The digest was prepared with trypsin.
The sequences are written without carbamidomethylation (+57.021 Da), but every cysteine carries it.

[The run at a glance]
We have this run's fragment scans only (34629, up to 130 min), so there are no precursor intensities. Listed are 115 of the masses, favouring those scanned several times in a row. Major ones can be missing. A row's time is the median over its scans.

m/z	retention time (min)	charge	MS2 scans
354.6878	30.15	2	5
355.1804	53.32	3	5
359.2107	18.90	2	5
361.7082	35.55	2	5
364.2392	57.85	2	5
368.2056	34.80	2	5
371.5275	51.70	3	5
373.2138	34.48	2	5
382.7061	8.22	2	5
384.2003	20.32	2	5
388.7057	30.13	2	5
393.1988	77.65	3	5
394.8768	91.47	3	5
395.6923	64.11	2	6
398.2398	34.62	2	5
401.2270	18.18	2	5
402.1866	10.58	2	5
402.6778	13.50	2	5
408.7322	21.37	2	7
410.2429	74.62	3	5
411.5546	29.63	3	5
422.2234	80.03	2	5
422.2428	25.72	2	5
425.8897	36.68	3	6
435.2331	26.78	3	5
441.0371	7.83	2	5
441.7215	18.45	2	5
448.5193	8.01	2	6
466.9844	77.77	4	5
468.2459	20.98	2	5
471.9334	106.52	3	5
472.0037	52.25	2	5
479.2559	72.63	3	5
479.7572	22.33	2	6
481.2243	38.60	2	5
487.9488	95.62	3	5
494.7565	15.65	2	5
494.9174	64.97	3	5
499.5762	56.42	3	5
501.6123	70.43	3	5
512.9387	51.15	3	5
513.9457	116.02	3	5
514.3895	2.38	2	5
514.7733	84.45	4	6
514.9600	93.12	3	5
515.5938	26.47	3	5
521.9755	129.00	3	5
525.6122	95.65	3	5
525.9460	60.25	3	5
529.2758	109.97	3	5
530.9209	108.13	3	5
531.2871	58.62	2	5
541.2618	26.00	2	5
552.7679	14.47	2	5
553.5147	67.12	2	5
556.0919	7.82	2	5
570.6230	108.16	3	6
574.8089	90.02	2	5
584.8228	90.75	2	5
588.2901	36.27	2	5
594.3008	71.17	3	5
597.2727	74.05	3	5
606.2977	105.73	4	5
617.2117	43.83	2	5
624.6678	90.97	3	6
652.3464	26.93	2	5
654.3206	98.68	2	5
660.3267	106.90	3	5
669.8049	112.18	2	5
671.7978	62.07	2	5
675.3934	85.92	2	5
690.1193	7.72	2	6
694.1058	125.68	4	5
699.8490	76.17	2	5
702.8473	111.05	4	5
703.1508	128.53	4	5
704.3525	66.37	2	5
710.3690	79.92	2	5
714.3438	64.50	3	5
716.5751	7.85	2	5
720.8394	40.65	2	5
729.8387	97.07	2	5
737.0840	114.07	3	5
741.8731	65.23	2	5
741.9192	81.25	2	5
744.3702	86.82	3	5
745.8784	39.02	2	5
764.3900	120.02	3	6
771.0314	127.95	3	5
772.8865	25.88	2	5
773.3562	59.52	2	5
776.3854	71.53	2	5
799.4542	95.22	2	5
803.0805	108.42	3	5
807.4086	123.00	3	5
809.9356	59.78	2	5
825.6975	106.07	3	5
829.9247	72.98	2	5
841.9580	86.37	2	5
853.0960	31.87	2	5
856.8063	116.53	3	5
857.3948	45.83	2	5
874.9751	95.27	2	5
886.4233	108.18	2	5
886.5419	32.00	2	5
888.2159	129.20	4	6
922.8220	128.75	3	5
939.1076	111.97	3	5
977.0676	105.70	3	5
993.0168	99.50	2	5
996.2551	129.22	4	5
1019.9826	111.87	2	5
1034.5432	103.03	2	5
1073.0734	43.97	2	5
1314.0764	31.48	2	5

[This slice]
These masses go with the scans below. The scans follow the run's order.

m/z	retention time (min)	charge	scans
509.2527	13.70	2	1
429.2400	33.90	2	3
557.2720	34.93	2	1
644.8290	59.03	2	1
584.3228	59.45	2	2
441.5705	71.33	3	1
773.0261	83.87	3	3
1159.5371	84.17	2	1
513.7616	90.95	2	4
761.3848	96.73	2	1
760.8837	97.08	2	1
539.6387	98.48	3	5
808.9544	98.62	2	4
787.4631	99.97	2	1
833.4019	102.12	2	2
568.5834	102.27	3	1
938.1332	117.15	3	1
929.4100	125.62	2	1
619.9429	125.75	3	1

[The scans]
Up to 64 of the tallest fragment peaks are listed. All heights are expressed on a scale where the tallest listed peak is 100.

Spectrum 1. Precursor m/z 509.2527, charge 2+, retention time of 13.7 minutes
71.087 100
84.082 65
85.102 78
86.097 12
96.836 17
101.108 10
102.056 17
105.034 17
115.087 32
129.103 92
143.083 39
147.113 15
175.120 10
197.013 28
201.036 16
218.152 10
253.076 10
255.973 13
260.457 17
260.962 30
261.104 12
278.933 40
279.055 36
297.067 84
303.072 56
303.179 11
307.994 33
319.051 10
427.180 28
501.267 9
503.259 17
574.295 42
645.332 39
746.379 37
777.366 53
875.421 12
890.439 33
What each peak is: y1 +R 175.12; y2 +Q 303.18; y4 +AE 503.26; y5 +A 574.30; y6 +A 645.33; y7 +T 746.38; y8 +E 875.42; b2 +AA 143.08; a2 115.09; imm. E 102.06
Proposed sequence: AAETAAAEQR (near certain)

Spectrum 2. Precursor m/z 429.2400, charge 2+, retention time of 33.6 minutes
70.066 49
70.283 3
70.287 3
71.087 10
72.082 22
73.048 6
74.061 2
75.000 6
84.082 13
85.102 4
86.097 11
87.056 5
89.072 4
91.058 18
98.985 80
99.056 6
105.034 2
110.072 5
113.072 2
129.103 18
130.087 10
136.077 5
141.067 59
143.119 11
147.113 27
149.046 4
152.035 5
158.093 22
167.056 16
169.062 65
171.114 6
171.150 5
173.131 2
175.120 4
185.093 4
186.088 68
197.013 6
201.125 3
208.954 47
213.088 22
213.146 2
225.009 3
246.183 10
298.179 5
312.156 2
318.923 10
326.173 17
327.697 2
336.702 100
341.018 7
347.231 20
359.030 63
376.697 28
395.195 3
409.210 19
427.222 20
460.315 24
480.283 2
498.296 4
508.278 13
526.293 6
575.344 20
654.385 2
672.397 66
What each peak is: y1 +K 147.11; y2 +V 246.18; y3 +T 347.23; y4 +I 460.32; y5 +D 575.34; y6 +P 672.40; y6 2+ 336.70; b2 +AN 186.09; y1-H2O 129.10; y1-NH3 130.09; y6-H2O 654.39; y6-H2O 2+ 327.70; b2-NH3 169.06; a2 158.09; int TV-CO 173.13; int PD-CO 185.09; int TV 201.13; int PD 213.09; int PDI 326.17; int PDIT 427.22; int PDITV 526.29; imm. P 70.07; imm. V 72.08; imm. T 74.06; imm. K-NH3 84.08; imm. L/I 86.10; imm. N 87.06
Proposed sequence: ANPDITVK (near certain)

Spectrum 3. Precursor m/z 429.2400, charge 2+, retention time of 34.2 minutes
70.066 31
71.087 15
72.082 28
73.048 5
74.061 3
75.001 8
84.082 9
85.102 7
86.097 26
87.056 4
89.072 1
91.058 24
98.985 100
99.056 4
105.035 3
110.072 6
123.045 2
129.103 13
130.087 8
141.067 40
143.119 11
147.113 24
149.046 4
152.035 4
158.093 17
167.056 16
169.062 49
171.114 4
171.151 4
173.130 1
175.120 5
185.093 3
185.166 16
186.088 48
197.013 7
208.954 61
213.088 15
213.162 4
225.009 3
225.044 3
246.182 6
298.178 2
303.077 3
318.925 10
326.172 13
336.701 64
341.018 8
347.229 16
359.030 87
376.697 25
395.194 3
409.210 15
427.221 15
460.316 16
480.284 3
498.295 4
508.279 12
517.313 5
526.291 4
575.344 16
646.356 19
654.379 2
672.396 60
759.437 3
Same precursor as scan 2. Shared peaks include that scan's b2, y1, y2, y3, y4, y5, y6 and y6 2+.
What each peak is: y1 +K 147.11; y2 +V 246.18; y3 +T 347.23; y4 +I 460.32; y5 +D 575.34; y6 +P 672.40; y6 2+ 336.70; b2 +AN 186.09; y1-H2O 129.10; y1-NH3 130.09; y6-H2O 654.38; b2-NH3 169.06; a2 158.09; int PDI 326.17; int PDIT 427.22; int PDITV 526.29; imm. P 70.07; imm. V 72.08; imm. T 74.06; imm. K-NH3 84.08; imm. L/I 86.10; imm. N 87.06
Proposed sequence: ANPDITVK (near certain)

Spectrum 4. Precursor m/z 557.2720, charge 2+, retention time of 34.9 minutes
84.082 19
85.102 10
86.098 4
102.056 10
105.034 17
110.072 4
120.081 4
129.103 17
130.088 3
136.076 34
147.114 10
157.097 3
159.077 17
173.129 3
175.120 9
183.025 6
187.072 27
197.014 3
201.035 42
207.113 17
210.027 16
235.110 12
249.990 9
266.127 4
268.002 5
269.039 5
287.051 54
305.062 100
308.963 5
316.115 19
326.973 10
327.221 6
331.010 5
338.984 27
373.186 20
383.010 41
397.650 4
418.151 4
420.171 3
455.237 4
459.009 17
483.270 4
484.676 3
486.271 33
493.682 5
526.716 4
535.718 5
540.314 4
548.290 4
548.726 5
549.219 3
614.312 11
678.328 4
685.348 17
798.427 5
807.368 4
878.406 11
What each peak is: y1 +K 147.11; y4 +HQA 483.27; y5 +M 614.31; y6 +A 685.35; y7 +L 798.43; b2 +DA 187.07; b3 +E 316.12; y1-H2O 129.10; y1-NH3 130.09; y8-H2O 2+ 455.24; a2 159.08; imm. K-NH3 84.08; imm. L/I 86.10; imm. E 102.06; imm. H 110.07
Proposed sequence: DAELAMHQAK (near certain)

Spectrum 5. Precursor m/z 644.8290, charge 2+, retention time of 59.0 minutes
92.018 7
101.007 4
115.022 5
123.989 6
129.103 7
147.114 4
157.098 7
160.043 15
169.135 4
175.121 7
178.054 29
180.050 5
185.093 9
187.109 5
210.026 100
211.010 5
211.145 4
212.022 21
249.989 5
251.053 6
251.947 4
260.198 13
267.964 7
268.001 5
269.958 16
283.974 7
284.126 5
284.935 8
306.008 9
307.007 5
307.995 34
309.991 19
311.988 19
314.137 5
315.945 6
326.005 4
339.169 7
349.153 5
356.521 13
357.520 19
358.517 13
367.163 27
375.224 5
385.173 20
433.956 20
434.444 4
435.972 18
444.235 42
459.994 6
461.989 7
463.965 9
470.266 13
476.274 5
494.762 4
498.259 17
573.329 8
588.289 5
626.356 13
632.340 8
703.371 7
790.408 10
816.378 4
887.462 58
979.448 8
What each peak is: y1 +R 175.12; y7 816.38; y8 +Y 979.45; y10 2+ +PV 588.29; b2 +LP 211.15
Proposed sequence: LPVYDTPQAER (very likely)

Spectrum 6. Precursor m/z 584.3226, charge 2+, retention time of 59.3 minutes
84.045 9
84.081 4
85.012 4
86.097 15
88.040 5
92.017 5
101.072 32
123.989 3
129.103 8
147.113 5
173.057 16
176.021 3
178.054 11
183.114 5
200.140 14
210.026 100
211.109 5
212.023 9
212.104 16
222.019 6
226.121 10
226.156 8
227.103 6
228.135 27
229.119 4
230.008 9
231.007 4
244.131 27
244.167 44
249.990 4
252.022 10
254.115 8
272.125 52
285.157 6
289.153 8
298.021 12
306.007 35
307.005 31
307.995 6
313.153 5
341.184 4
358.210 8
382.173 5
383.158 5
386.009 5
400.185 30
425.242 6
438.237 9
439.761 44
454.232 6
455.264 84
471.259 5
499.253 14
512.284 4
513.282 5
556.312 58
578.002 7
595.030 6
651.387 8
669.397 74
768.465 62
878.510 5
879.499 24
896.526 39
What each peak is: y1 +K 147.11; y2 +P 244.17; y3 +N 358.21; y4 +P 455.26; y5 +T 556.31; y6 +I 669.40; y7 +V 768.47; y8 +Q 896.53; b2 +DG 173.06; b3 +V 272.13; b4 +Q 400.19; b5 +V 499.25; y1-H2O 129.10; y2-H2O 226.16; y3-NH3 341.18; y4-NH3 438.24; y6-H2O 651.39; y8-H2O 878.51; y8-NH3 879.50; y8-H2O 2+ 439.76; b3-H2O 254.12; b4-H2O 382.17; b4-NH3 383.16; a1 88.04; a3 244.13; a5 471.26; int VQ-CO 200.14; int PN 212.10; int VQ 228.14; int GVQ 285.16; int TPN 313.15; imm. Q-NH3 84.05; imm. K-NH3 84.08; imm. L/I 86.10; imm. Q 101.07
Proposed sequence: DGVQVITPNPK (near certain)

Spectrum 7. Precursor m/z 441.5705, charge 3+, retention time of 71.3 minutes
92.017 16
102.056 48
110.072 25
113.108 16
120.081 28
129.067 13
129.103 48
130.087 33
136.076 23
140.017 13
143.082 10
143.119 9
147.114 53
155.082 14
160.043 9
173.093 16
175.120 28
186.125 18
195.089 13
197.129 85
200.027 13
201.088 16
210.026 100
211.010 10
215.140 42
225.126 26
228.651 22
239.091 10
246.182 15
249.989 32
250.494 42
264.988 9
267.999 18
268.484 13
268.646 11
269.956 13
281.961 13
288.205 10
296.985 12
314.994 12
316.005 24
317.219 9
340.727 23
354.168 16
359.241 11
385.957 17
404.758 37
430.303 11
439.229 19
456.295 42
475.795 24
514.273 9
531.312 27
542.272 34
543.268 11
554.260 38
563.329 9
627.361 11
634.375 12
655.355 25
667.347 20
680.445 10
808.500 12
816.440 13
What each peak is: y1 +R 175.12; y2 +I 288.21; y3 +A 359.24; y4 +P 456.30; y4 2+ 228.65; a2 186.13; imm. H 110.07
Proposed sequence: NVGHLMTNPAIR (likely); else TAADIGDKAYAVK (long shot)

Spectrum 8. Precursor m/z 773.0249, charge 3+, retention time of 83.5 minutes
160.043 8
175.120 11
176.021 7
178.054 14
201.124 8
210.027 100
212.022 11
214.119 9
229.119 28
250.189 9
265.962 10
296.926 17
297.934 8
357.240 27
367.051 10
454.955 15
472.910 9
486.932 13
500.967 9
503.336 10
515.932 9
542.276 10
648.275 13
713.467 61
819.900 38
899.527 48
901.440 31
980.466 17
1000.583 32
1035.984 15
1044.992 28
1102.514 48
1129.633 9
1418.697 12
What each peak is: y1 +R 175.12; y4 +SLK 503.34; y6 +PI 713.47; y6 2+ 357.24; y8 +GE 899.53; y9 +T 1000.58; y10 +E 1129.63; y12 +CE 1418.70; y14 2+ +GY 819.90; y15 2+ +Y 901.44; y17 2+ +GT 980.47; y18 2+ +E 1044.99; y19 2+ +D 1102.51; b2 +ID 229.12; y18-H2O 2+ 1035.98; a2 201.12
Proposed sequence: IDEGTYGYCEETGEPISLKR (near certain)

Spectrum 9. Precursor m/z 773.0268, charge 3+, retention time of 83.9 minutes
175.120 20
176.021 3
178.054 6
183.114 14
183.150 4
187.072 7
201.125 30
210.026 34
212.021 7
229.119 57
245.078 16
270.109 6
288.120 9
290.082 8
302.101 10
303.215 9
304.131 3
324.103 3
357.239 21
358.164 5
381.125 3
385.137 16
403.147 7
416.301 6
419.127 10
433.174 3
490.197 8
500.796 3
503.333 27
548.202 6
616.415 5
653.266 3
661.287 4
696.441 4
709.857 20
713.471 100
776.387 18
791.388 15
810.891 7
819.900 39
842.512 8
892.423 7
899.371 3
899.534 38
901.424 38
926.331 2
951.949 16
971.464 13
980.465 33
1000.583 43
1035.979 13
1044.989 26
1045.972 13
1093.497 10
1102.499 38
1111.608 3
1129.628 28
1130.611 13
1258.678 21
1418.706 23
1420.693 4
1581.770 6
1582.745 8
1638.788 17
Same precursor as scan 8 and at about the same time. Recurring here: scan 8's y9, y10, y12, y14 2+, y15 2+, y17 2+, y18 2+ and y19 2+.
What each peak is: y1 +R 175.12; y2 +K 303.22; y3 +L 416.30; y4 +S 503.33; y5 +I 616.42; y6 +P 713.47; y6 2+ 357.24; y7 +E 842.51; y8 +G 899.53; y9 +T 1000.58; y9 2+ 500.80; y10 +E 1129.63; y11 +E 1258.68; y12 +C 1418.71; y12 2+ 709.86; y13 +Y 1581.77; y13 2+ 791.39; y14 +G 1638.79; y14 2+ 819.90; y15 2+ +Y 901.42; y16 2+ +T 951.95; y17 2+ +G 980.47; y18 2+ +E 1044.99; y19 2+ +D 1102.50; b2 +ID 229.12; b3 +E 358.16; y6-NH3 696.44; y10-H2O 1111.61; y14-H2O 2+ 810.89; y15-H2O 2+ 892.42; y17-H2O 2+ 971.46; y18-H2O 2+ 1035.98; y19-H2O 2+ 1093.50; b6-H2O 661.29; a2 201.13; int EG 187.07; int DE 245.08; int EGT-H2O 270.11; int EGT 288.12; int CE 290.08; int DEG 302.10; int YC 324.10; int GYC 381.13; int DEGT 403.15; int CEE 419.13
Proposed sequence: IDEGTYGYCEETGEPISLKR (near certain)

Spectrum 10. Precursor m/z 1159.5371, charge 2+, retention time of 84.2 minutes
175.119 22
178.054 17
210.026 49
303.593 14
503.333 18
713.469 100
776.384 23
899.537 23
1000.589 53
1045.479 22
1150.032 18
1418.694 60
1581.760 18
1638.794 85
What each peak is: y1 +R 175.12; y4 +SLK 503.33; y6 +PI 713.47; y8 +GE 899.54; y9 +T 1000.59; y12 +CEE 1418.69; y13 +Y 1581.76; y14 +G 1638.79; prec-H2O 2+ 1150.03
Proposed sequence: IDEGTYGYCEETGEPISLKR as its M+1 isotope (very likely)

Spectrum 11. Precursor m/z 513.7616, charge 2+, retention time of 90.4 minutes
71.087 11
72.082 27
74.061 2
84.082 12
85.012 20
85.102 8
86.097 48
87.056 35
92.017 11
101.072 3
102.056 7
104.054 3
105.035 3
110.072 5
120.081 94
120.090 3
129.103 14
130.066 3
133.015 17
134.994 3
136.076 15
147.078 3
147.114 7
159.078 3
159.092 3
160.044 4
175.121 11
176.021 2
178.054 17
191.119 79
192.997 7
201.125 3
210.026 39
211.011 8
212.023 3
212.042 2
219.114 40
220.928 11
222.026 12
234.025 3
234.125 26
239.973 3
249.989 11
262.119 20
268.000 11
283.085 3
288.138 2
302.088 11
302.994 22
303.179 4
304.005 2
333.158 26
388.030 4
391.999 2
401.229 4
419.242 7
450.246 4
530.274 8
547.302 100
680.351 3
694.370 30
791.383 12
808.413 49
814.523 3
What each peak is: y1 +Q 147.08; y2 +R 303.18; y3 +F 450.25; y4 +P 547.30; y5 +F 694.37; y6 +N 808.41; b2 +AF 219.11; b3 +N 333.16; y4-NH3 530.27; y6-NH3 791.38; a2 191.12; int FN-CO 234.13; int FN 262.12; int PFR 401.23; imm. N 87.06; imm. Q 101.07; imm. F 120.08
Proposed sequence: AFNFPFRQ (near certain)

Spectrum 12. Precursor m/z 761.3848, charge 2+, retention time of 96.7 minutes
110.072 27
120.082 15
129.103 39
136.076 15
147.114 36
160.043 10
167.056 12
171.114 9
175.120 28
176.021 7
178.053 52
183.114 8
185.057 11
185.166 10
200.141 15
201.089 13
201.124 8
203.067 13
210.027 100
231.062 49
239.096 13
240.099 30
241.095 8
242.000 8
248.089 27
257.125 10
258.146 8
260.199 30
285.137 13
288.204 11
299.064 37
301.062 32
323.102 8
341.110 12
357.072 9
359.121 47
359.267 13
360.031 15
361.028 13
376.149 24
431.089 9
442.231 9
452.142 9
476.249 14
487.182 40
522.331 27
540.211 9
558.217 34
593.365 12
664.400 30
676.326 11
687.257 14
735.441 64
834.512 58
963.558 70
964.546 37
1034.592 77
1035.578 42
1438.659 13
What each peak is: y1 +K 147.11; y2 +L 260.20; y3 +V 359.27; y4 +Y 522.33; y5 +A 593.37; y6 +A 664.40; y7 +A 735.44; y8 +V 834.51; y9 +E 963.56; y10 +A 1034.59; b2 +DD 231.06; b3 +Q 359.12; b4 +Q 487.18; b5 +A 558.22; b6 +E 687.26; y1-H2O 129.10; b3-H2O 341.11; b5-H2O 540.21; a2 203.07; int VA 171.11; int AE 201.09; int QQ 257.13; imm. Y 136.08
Proposed sequence: DDQQAEVAAAYVLK as its M+1 isotope (near certain)

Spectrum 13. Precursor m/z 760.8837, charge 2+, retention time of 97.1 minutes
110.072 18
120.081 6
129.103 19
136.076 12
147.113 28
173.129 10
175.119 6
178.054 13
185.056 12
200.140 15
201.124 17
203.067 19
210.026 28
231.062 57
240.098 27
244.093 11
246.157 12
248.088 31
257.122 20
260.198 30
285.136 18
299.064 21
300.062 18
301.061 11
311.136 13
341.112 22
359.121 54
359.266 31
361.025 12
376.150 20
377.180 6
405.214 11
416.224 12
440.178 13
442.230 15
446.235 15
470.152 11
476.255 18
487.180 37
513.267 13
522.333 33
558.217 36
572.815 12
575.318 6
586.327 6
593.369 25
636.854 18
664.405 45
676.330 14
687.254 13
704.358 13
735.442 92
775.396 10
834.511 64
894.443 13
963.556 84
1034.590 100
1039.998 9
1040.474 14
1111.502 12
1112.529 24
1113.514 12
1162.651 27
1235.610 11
What each peak is: y1 +K 147.11; y2 +L 260.20; y3 +V 359.27; y4 +Y 522.33; y5 +A 593.37; y6 +A 664.41; y7 +A 735.44; y8 +V 834.51; y9 +E 963.56; y10 +A 1034.59; y11 +Q 1162.65; b2 +DD 231.06; b3 +Q 359.12; b4 +Q 487.18; b5 +A 558.22; b6 +E 687.25; y1-H2O 129.10; y12-H2O 2+ 636.85; b3-H2O 341.11; b4-NH3 470.15; a2 203.07; int DQ 244.09; int AAAY 377.18; int AAYV 405.21; imm. Y 136.08
Proposed sequence: DDQQAEVAAAYVLK (near certain)

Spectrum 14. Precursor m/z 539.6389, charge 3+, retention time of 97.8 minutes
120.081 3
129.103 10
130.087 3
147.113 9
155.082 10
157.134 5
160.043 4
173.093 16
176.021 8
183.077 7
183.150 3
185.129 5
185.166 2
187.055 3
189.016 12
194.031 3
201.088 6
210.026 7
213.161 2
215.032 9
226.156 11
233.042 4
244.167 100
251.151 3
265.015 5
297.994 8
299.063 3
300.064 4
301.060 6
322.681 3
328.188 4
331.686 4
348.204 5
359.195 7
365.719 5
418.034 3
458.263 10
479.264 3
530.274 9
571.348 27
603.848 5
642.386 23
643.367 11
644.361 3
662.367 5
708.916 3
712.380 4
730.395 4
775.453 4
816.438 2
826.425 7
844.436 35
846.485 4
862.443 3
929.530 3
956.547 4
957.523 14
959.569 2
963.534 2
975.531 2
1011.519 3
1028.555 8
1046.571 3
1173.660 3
What each peak is: y1 +K 147.11; y2 +P 244.17; y3 +D 359.20; y4 +V 458.26; y5 +L 571.35; y6 +A 642.39; y9 +SNL 956.55; y11 2+ +HL 603.85; y13 2+ +PI 708.92; b2 +EA 201.09; b8 862.44; b9 +L 975.53; b10 +A 1046.57; y1-H2O 129.10; y1-NH3 130.09; y2-H2O 226.16; b2-H2O 183.08; b5-H2O 530.27; b7-H2O 730.40; b8-H2O 844.44; b9-H2O 957.52; b9-H2O 2+ 479.26; b10-H2O 1028.56; a2 173.09; int LA-CO 157.13; int LA 185.13; int LV-CO 185.17; int LV 213.16; int IH 251.15; int LVD 328.19; int PIH 348.20; int PIHLSN 662.37
Proposed sequence: EAPIHLSNLALVDPK (near certain)

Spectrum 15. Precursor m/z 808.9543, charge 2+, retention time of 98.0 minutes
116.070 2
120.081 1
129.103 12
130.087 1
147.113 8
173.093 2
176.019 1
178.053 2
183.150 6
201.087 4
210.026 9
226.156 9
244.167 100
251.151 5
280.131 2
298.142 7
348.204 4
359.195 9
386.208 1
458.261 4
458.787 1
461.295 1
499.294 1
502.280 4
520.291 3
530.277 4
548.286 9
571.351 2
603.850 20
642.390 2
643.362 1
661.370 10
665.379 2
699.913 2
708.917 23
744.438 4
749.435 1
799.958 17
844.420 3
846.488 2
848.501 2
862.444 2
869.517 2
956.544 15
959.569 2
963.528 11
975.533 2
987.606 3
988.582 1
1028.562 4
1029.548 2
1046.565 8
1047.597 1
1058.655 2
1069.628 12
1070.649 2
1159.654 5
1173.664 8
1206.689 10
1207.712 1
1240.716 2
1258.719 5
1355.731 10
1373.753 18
The same neutral mass as scan 14, at another charge and at about the same time. Recurring here: that scan's y2, y3, y4, y5, y6, y9, y11 2+ and y13 2+.
What each peak is: y1 +K 147.11; y2 +P 244.17; y3 +D 359.20; y4 +V 458.26; y5 +L 571.35; y6 +A 642.39; y8 +NL 869.52; y9 +S 956.54; y10 +L 1069.63; y11 +H 1206.69; y11 2+ 603.85; y13 2+ +PI 708.92; y14 2+ +A 744.44; b2 +EA 201.09; b3 +P 298.14; b5 +IH 548.29; b6 +L 661.37; b8 +SN 862.44; b9 +L 975.53; b10 +A 1046.57; b11 +L 1159.65; b12 +V 1258.72; b13 +D 1373.75; y1-H2O 129.10; y1-NH3 130.09; y2-H2O 226.16; y13-H2O 2+ 699.91; b3-H2O 280.13; b5-H2O 530.28; b6-H2O 643.36; b10-H2O 1028.56; b10-NH3 1029.55; b12-H2O 1240.72; b13-H2O 1355.73; a2 173.09; a5 520.29; prec-H2O 2+ 799.96; int IH 251.15; int PIH 348.20; int SNLA 386.21
Proposed sequence: EAPIHLSNLALVDPK (near certain)

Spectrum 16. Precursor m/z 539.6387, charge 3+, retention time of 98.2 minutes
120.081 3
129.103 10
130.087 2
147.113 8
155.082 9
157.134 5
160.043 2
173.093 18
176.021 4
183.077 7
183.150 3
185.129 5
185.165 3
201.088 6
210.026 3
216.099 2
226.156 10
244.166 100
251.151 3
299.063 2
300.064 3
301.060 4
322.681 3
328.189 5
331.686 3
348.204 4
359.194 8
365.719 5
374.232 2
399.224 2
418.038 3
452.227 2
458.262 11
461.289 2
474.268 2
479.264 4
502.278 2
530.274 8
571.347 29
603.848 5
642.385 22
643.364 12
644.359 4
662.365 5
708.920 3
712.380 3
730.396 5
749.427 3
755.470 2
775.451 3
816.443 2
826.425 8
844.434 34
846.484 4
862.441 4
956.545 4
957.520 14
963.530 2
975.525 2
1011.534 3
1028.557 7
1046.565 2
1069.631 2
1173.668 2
Same neutral mass as scan 15, in a different charge state and at about the same time. The peaks in common include that scan's y3, y4, y5, y6, y9, y10, y11 2+ and y13 2+.
What each peak is: y1 +K 147.11; y2 +P 244.17; y3 +D 359.19; y4 +V 458.26; y5 +L 571.35; y6 +A 642.39; y7 +L 755.47; y9 +SN 956.55; y10 +L 1069.63; y11 2+ +H 603.85; y13 2+ +PI 708.92; b2 +EA 201.09; b8 862.44; b9 +L 975.53; b10 +A 1046.57; y1-H2O 129.10; y1-NH3 130.09; y2-H2O 226.16; b2-H2O 183.08; b5-H2O 530.27; b6-H2O 643.36; b7-H2O 730.40; b8-H2O 844.43; b9-H2O 957.52; b9-H2O 2+ 479.26; b10-H2O 1028.56; a2 173.09; int LA-CO 157.13; int LA 185.13; int IH 251.15; int LVD 328.19; int PIH 348.20; int ALVD 399.22; int HLSN 452.23; int PIHL 461.29; int PIHLSN 662.37
Proposed sequence: EAPIHLSNLALVDPK (near certain)

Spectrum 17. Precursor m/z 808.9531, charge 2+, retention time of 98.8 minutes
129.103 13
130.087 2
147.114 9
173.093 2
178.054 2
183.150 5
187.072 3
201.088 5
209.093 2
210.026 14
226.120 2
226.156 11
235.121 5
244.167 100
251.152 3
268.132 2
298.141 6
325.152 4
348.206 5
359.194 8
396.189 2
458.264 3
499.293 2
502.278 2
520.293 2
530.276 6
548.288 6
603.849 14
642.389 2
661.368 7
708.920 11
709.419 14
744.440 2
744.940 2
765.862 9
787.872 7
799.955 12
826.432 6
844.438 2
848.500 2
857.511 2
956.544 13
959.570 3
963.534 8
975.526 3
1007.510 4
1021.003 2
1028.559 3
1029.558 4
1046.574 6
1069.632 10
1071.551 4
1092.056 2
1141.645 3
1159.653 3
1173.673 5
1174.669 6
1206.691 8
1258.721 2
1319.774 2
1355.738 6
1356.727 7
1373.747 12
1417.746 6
The same precursor as scan 15. Recurring here: scan 15's y4, y6, y9, y10, y11, y11 2+, y13 2+ and y14 2+.
What each peak is: y1 +K 147.11; y2 +P 244.17; y3 +D 359.19; y4 +V 458.26; y6 +AL 642.39; y9 +SNL 956.54; y10 +L 1069.63; y11 +H 1206.69; y11 2+ 603.85; y12 +I 1319.77; y13 2+ +P 708.92; y14 2+ +A 744.44; b2 +EA 201.09; b3 +P 298.14; b5 +IH 548.29; b6 +L 661.37; b9 +SNL 975.53; b10 +A 1046.57; b11 +L 1159.65; b12 +V 1258.72; b13 +D 1373.75; y1-H2O 129.10; y1-NH3 130.09; y2-H2O 226.16; b5-H2O 530.28; b8-H2O 844.44; b10-H2O 1028.56; b11-H2O 1141.65; b13-H2O 1355.74; b13-NH3 1356.73; a2 173.09; a5 520.29; prec-H2O 2+ 799.96; int IH 251.15; int PIH 348.21; y13 2+ iso1 709.42; y14 2+ iso1 744.94; b10-H2O iso1 1029.56
Proposed sequence: EAPIHLSNLALVDPK (near certain)

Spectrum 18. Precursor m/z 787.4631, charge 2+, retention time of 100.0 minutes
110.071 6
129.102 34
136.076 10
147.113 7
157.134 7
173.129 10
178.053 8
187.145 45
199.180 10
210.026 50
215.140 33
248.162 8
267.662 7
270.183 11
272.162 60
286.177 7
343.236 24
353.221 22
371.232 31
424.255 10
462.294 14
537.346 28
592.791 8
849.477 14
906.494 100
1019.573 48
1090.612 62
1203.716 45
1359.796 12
What each peak is: y1 +K 147.11; y2 +T 248.16; y4 +LT 462.29; y8 849.48; y9 +G 906.49; y10 +L 1019.57; y11 +A 1090.61; y12 +L 1203.72; y14 +GV 1359.80; b2 +TI 215.14; b3 +G 272.16; b4 +V 371.23; y1-H2O 129.10; b4-H2O 353.22; b6-H2O 537.35; a2 187.15; a4 343.24; int IGV 270.18
Proposed sequence: TIGVLALGSSNVLTTK (near certain)

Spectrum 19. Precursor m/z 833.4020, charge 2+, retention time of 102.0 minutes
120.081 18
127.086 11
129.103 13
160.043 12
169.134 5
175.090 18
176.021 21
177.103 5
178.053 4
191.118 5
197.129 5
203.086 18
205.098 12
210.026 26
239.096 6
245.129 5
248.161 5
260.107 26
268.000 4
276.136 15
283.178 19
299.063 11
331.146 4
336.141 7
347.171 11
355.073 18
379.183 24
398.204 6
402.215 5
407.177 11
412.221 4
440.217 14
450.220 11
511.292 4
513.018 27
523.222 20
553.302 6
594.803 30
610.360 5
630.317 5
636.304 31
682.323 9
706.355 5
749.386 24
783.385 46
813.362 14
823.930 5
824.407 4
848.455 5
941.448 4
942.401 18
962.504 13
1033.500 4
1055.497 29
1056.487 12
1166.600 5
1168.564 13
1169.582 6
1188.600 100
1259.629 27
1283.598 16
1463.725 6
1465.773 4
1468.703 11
What each peak is: y2 +TK 248.16; y4 +CD 523.22; y5 +L 636.30; y6 +I 749.39; y7 +V 848.46; y8 +N 962.50; y10 +PE 1188.60; y10 2+ 594.80; y11 +A 1259.63; y11 2+ 630.32; y13 +GF 1463.73; b2 +AM 203.09; b3 +G 260.11; b4 +F 407.18; y1-H2O 129.10; a2 175.09; a4 379.18; prec-H2O 2+ 824.41; int GF-CO 177.10; int GF 205.10; int GFA 276.14; int MGF 336.14; int PENV 440.22; int PENVI 553.30; imm. F 120.08
Proposed sequence: AMGFAPENVILCDTK (near certain)
Probably mixed in: VPGKDIIEMYENTR [z=2] - b2 197.13; b6 610.36; y5 682.32; y6 813.36; y7 942.40; y9 1168.56; y10 1283.60

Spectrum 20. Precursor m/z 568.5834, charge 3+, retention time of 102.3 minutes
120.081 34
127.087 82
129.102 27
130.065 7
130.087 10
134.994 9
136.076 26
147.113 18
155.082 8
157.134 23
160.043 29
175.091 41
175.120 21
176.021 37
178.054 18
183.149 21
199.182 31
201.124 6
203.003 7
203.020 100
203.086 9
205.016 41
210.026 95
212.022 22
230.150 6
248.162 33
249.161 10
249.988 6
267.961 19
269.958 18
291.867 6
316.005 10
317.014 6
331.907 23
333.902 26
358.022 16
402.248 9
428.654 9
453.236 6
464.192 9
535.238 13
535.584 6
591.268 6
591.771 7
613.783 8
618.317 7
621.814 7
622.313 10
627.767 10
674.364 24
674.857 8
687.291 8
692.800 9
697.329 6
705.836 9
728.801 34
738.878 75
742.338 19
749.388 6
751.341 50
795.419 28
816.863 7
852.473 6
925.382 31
What each peak is: y1 +K 147.11; y2 +T 248.16; y6 749.39; y10 2+ 613.78; y13 2+ +GFA 751.34; y14 2+ +M 816.86; b2 +AM 203.09; y1-H2O 129.10; y1-NH3 130.09; y2-H2O 230.15; y13-H2O 2+ 742.34; a2 175.09; imm. F 120.08
Proposed sequence: AMGFAPENVILCDTK and a calcium ion in place of two protons (+37.947 Da), position not fixed by the fragments (toss-up)

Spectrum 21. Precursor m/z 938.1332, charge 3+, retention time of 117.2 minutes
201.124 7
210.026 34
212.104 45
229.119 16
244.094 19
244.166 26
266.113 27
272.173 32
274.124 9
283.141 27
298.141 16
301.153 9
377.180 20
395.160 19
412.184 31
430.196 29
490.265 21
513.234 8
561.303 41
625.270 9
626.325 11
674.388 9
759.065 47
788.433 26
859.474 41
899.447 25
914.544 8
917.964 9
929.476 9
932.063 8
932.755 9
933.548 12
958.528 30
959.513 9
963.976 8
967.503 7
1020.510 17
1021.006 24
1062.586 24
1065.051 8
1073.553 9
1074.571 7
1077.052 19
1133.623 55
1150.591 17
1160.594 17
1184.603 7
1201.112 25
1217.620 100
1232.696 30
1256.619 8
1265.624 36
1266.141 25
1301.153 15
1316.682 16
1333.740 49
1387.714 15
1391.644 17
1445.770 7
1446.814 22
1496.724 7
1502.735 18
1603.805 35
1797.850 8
What each peak is: y3 +SDR 377.18; y4 +L 490.27; y5 +A 561.30; y6 +L 674.39; y7 +N 788.43; y8 +A 859.47; y9 +V 958.53; y10 +D 1073.55; y11 +S 1160.59; y12 +G 1217.62; y13 +V 1316.68; y14 +A 1387.71; y15 +D 1502.74; y16 +T 1603.81; y18 2+ +GH 899.45; y19 2+ +E 963.98; y20 2+ +I 1020.51; y21 2+ +L 1077.05; y22 2+ +F 1150.59; y23 2+ +T 1201.11; y24 2+ +E 1265.62; y25 2+ +A 1301.15; b2 +NP 212.10; b3 +A 283.14; b4 +E 412.18; b5 +T 513.23; b14 1496.72; y24-H2O 2+ 1256.62; b3-NH3 266.11; b4-NH3 395.16; int LS 201.12; int PAE 298.14; y20 2+ iso1 1021.01
Proposed sequence: NPAETFLIEGHTDAVGSDVANLALSDR (near certain)

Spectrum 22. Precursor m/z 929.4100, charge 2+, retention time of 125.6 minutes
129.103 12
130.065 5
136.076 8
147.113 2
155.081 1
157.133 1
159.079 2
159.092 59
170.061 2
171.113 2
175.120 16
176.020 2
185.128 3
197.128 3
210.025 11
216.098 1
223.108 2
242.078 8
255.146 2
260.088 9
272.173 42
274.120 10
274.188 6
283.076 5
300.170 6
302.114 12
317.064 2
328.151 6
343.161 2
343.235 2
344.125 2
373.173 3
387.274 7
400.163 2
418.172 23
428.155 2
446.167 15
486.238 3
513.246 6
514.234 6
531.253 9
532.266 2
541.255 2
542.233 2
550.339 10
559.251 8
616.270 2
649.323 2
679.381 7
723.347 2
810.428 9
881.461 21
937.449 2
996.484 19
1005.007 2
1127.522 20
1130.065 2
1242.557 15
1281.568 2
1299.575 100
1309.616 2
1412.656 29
What each peak is: y1 +R 175.12; y2 +V 274.19; y3 +L 387.27; y4 +Y 550.34; y5 +E 679.38; y6 +M 810.43; y7 +A 881.46; y8 +D 996.48; y9 +M 1127.52; y10 +D 1242.56; y11 +G 1299.58; y12 +L 1412.66; b3 +GSD 260.09; b4 +W 446.17; b5 +L 559.25; b6 +G 616.27; y11-H2O 1281.57; b3-H2O 242.08; b4-H2O 428.16; a4 418.17; int LG 171.11; int DW-CO 274.12; int WL 300.17; int DW 302.11; imm. Y 136.08; imm. W 159.09
Proposed sequence: GSDWLGDMDAMEYLVR (near certain)

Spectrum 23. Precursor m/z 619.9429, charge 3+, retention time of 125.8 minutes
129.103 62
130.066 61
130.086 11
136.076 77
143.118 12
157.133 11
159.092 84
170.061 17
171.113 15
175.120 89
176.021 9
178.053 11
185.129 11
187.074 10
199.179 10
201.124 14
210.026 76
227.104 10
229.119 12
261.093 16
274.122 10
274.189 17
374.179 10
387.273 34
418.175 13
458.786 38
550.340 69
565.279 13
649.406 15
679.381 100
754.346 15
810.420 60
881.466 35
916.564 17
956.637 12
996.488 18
Same neutral mass as scan 22, at another charge and at about the same time. Shared peaks include that scan's y1, y2, y3, y4, y5, y6, y7 and y8.
What each peak is: y1 +R 175.12; y2 +V 274.19; y3 +L 387.27; y4 +Y 550.34; y5 +E 679.38; y6 +M 810.42; y7 +A 881.47; y8 +D 996.49; int LG-CO 143.12; int LG 171.11; int DA 187.07; int ME 261.09; imm. Y 136.08; imm. W 159.09
Proposed sequence: GSDWLGDMDAMEYLVR (near certain)

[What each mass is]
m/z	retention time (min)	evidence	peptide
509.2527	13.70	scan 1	AAETAAAEQR
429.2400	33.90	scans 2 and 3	ANPDITVK
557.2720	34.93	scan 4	DAELAMHQAK
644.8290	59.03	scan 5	LPVYDTPQAER
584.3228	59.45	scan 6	DGVQVITPNPK
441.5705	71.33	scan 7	NVGHLMTNPAIR (uncertain)
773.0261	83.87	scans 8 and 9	IDEGTYGYCEETGEPISLKR
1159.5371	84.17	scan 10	IDEGTYGYCEETGEPISLKR as its M+1 isotope
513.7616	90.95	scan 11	AFNFPFRQ
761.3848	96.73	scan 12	DDQQAEVAAAYVLK as its M+1 isotope
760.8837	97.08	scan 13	DDQQAEVAAAYVLK
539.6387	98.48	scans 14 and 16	EAPIHLSNLALVDPK
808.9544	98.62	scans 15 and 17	EAPIHLSNLALVDPK
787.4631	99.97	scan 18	TIGVLALGSSNVLTTK
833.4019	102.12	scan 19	AMGFAPENVILCDTK
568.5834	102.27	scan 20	AMGFAPENVILCDTK + a calcium ion in place of two protons (+37.947 Da) (site open) (only a guess)
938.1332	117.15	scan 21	NPAETFLIEGHTDAVGSDVANLALSDR
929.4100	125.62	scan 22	GSDWLGDMDAMEYLVR
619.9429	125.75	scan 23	GSDWLGDMDAMEYLVR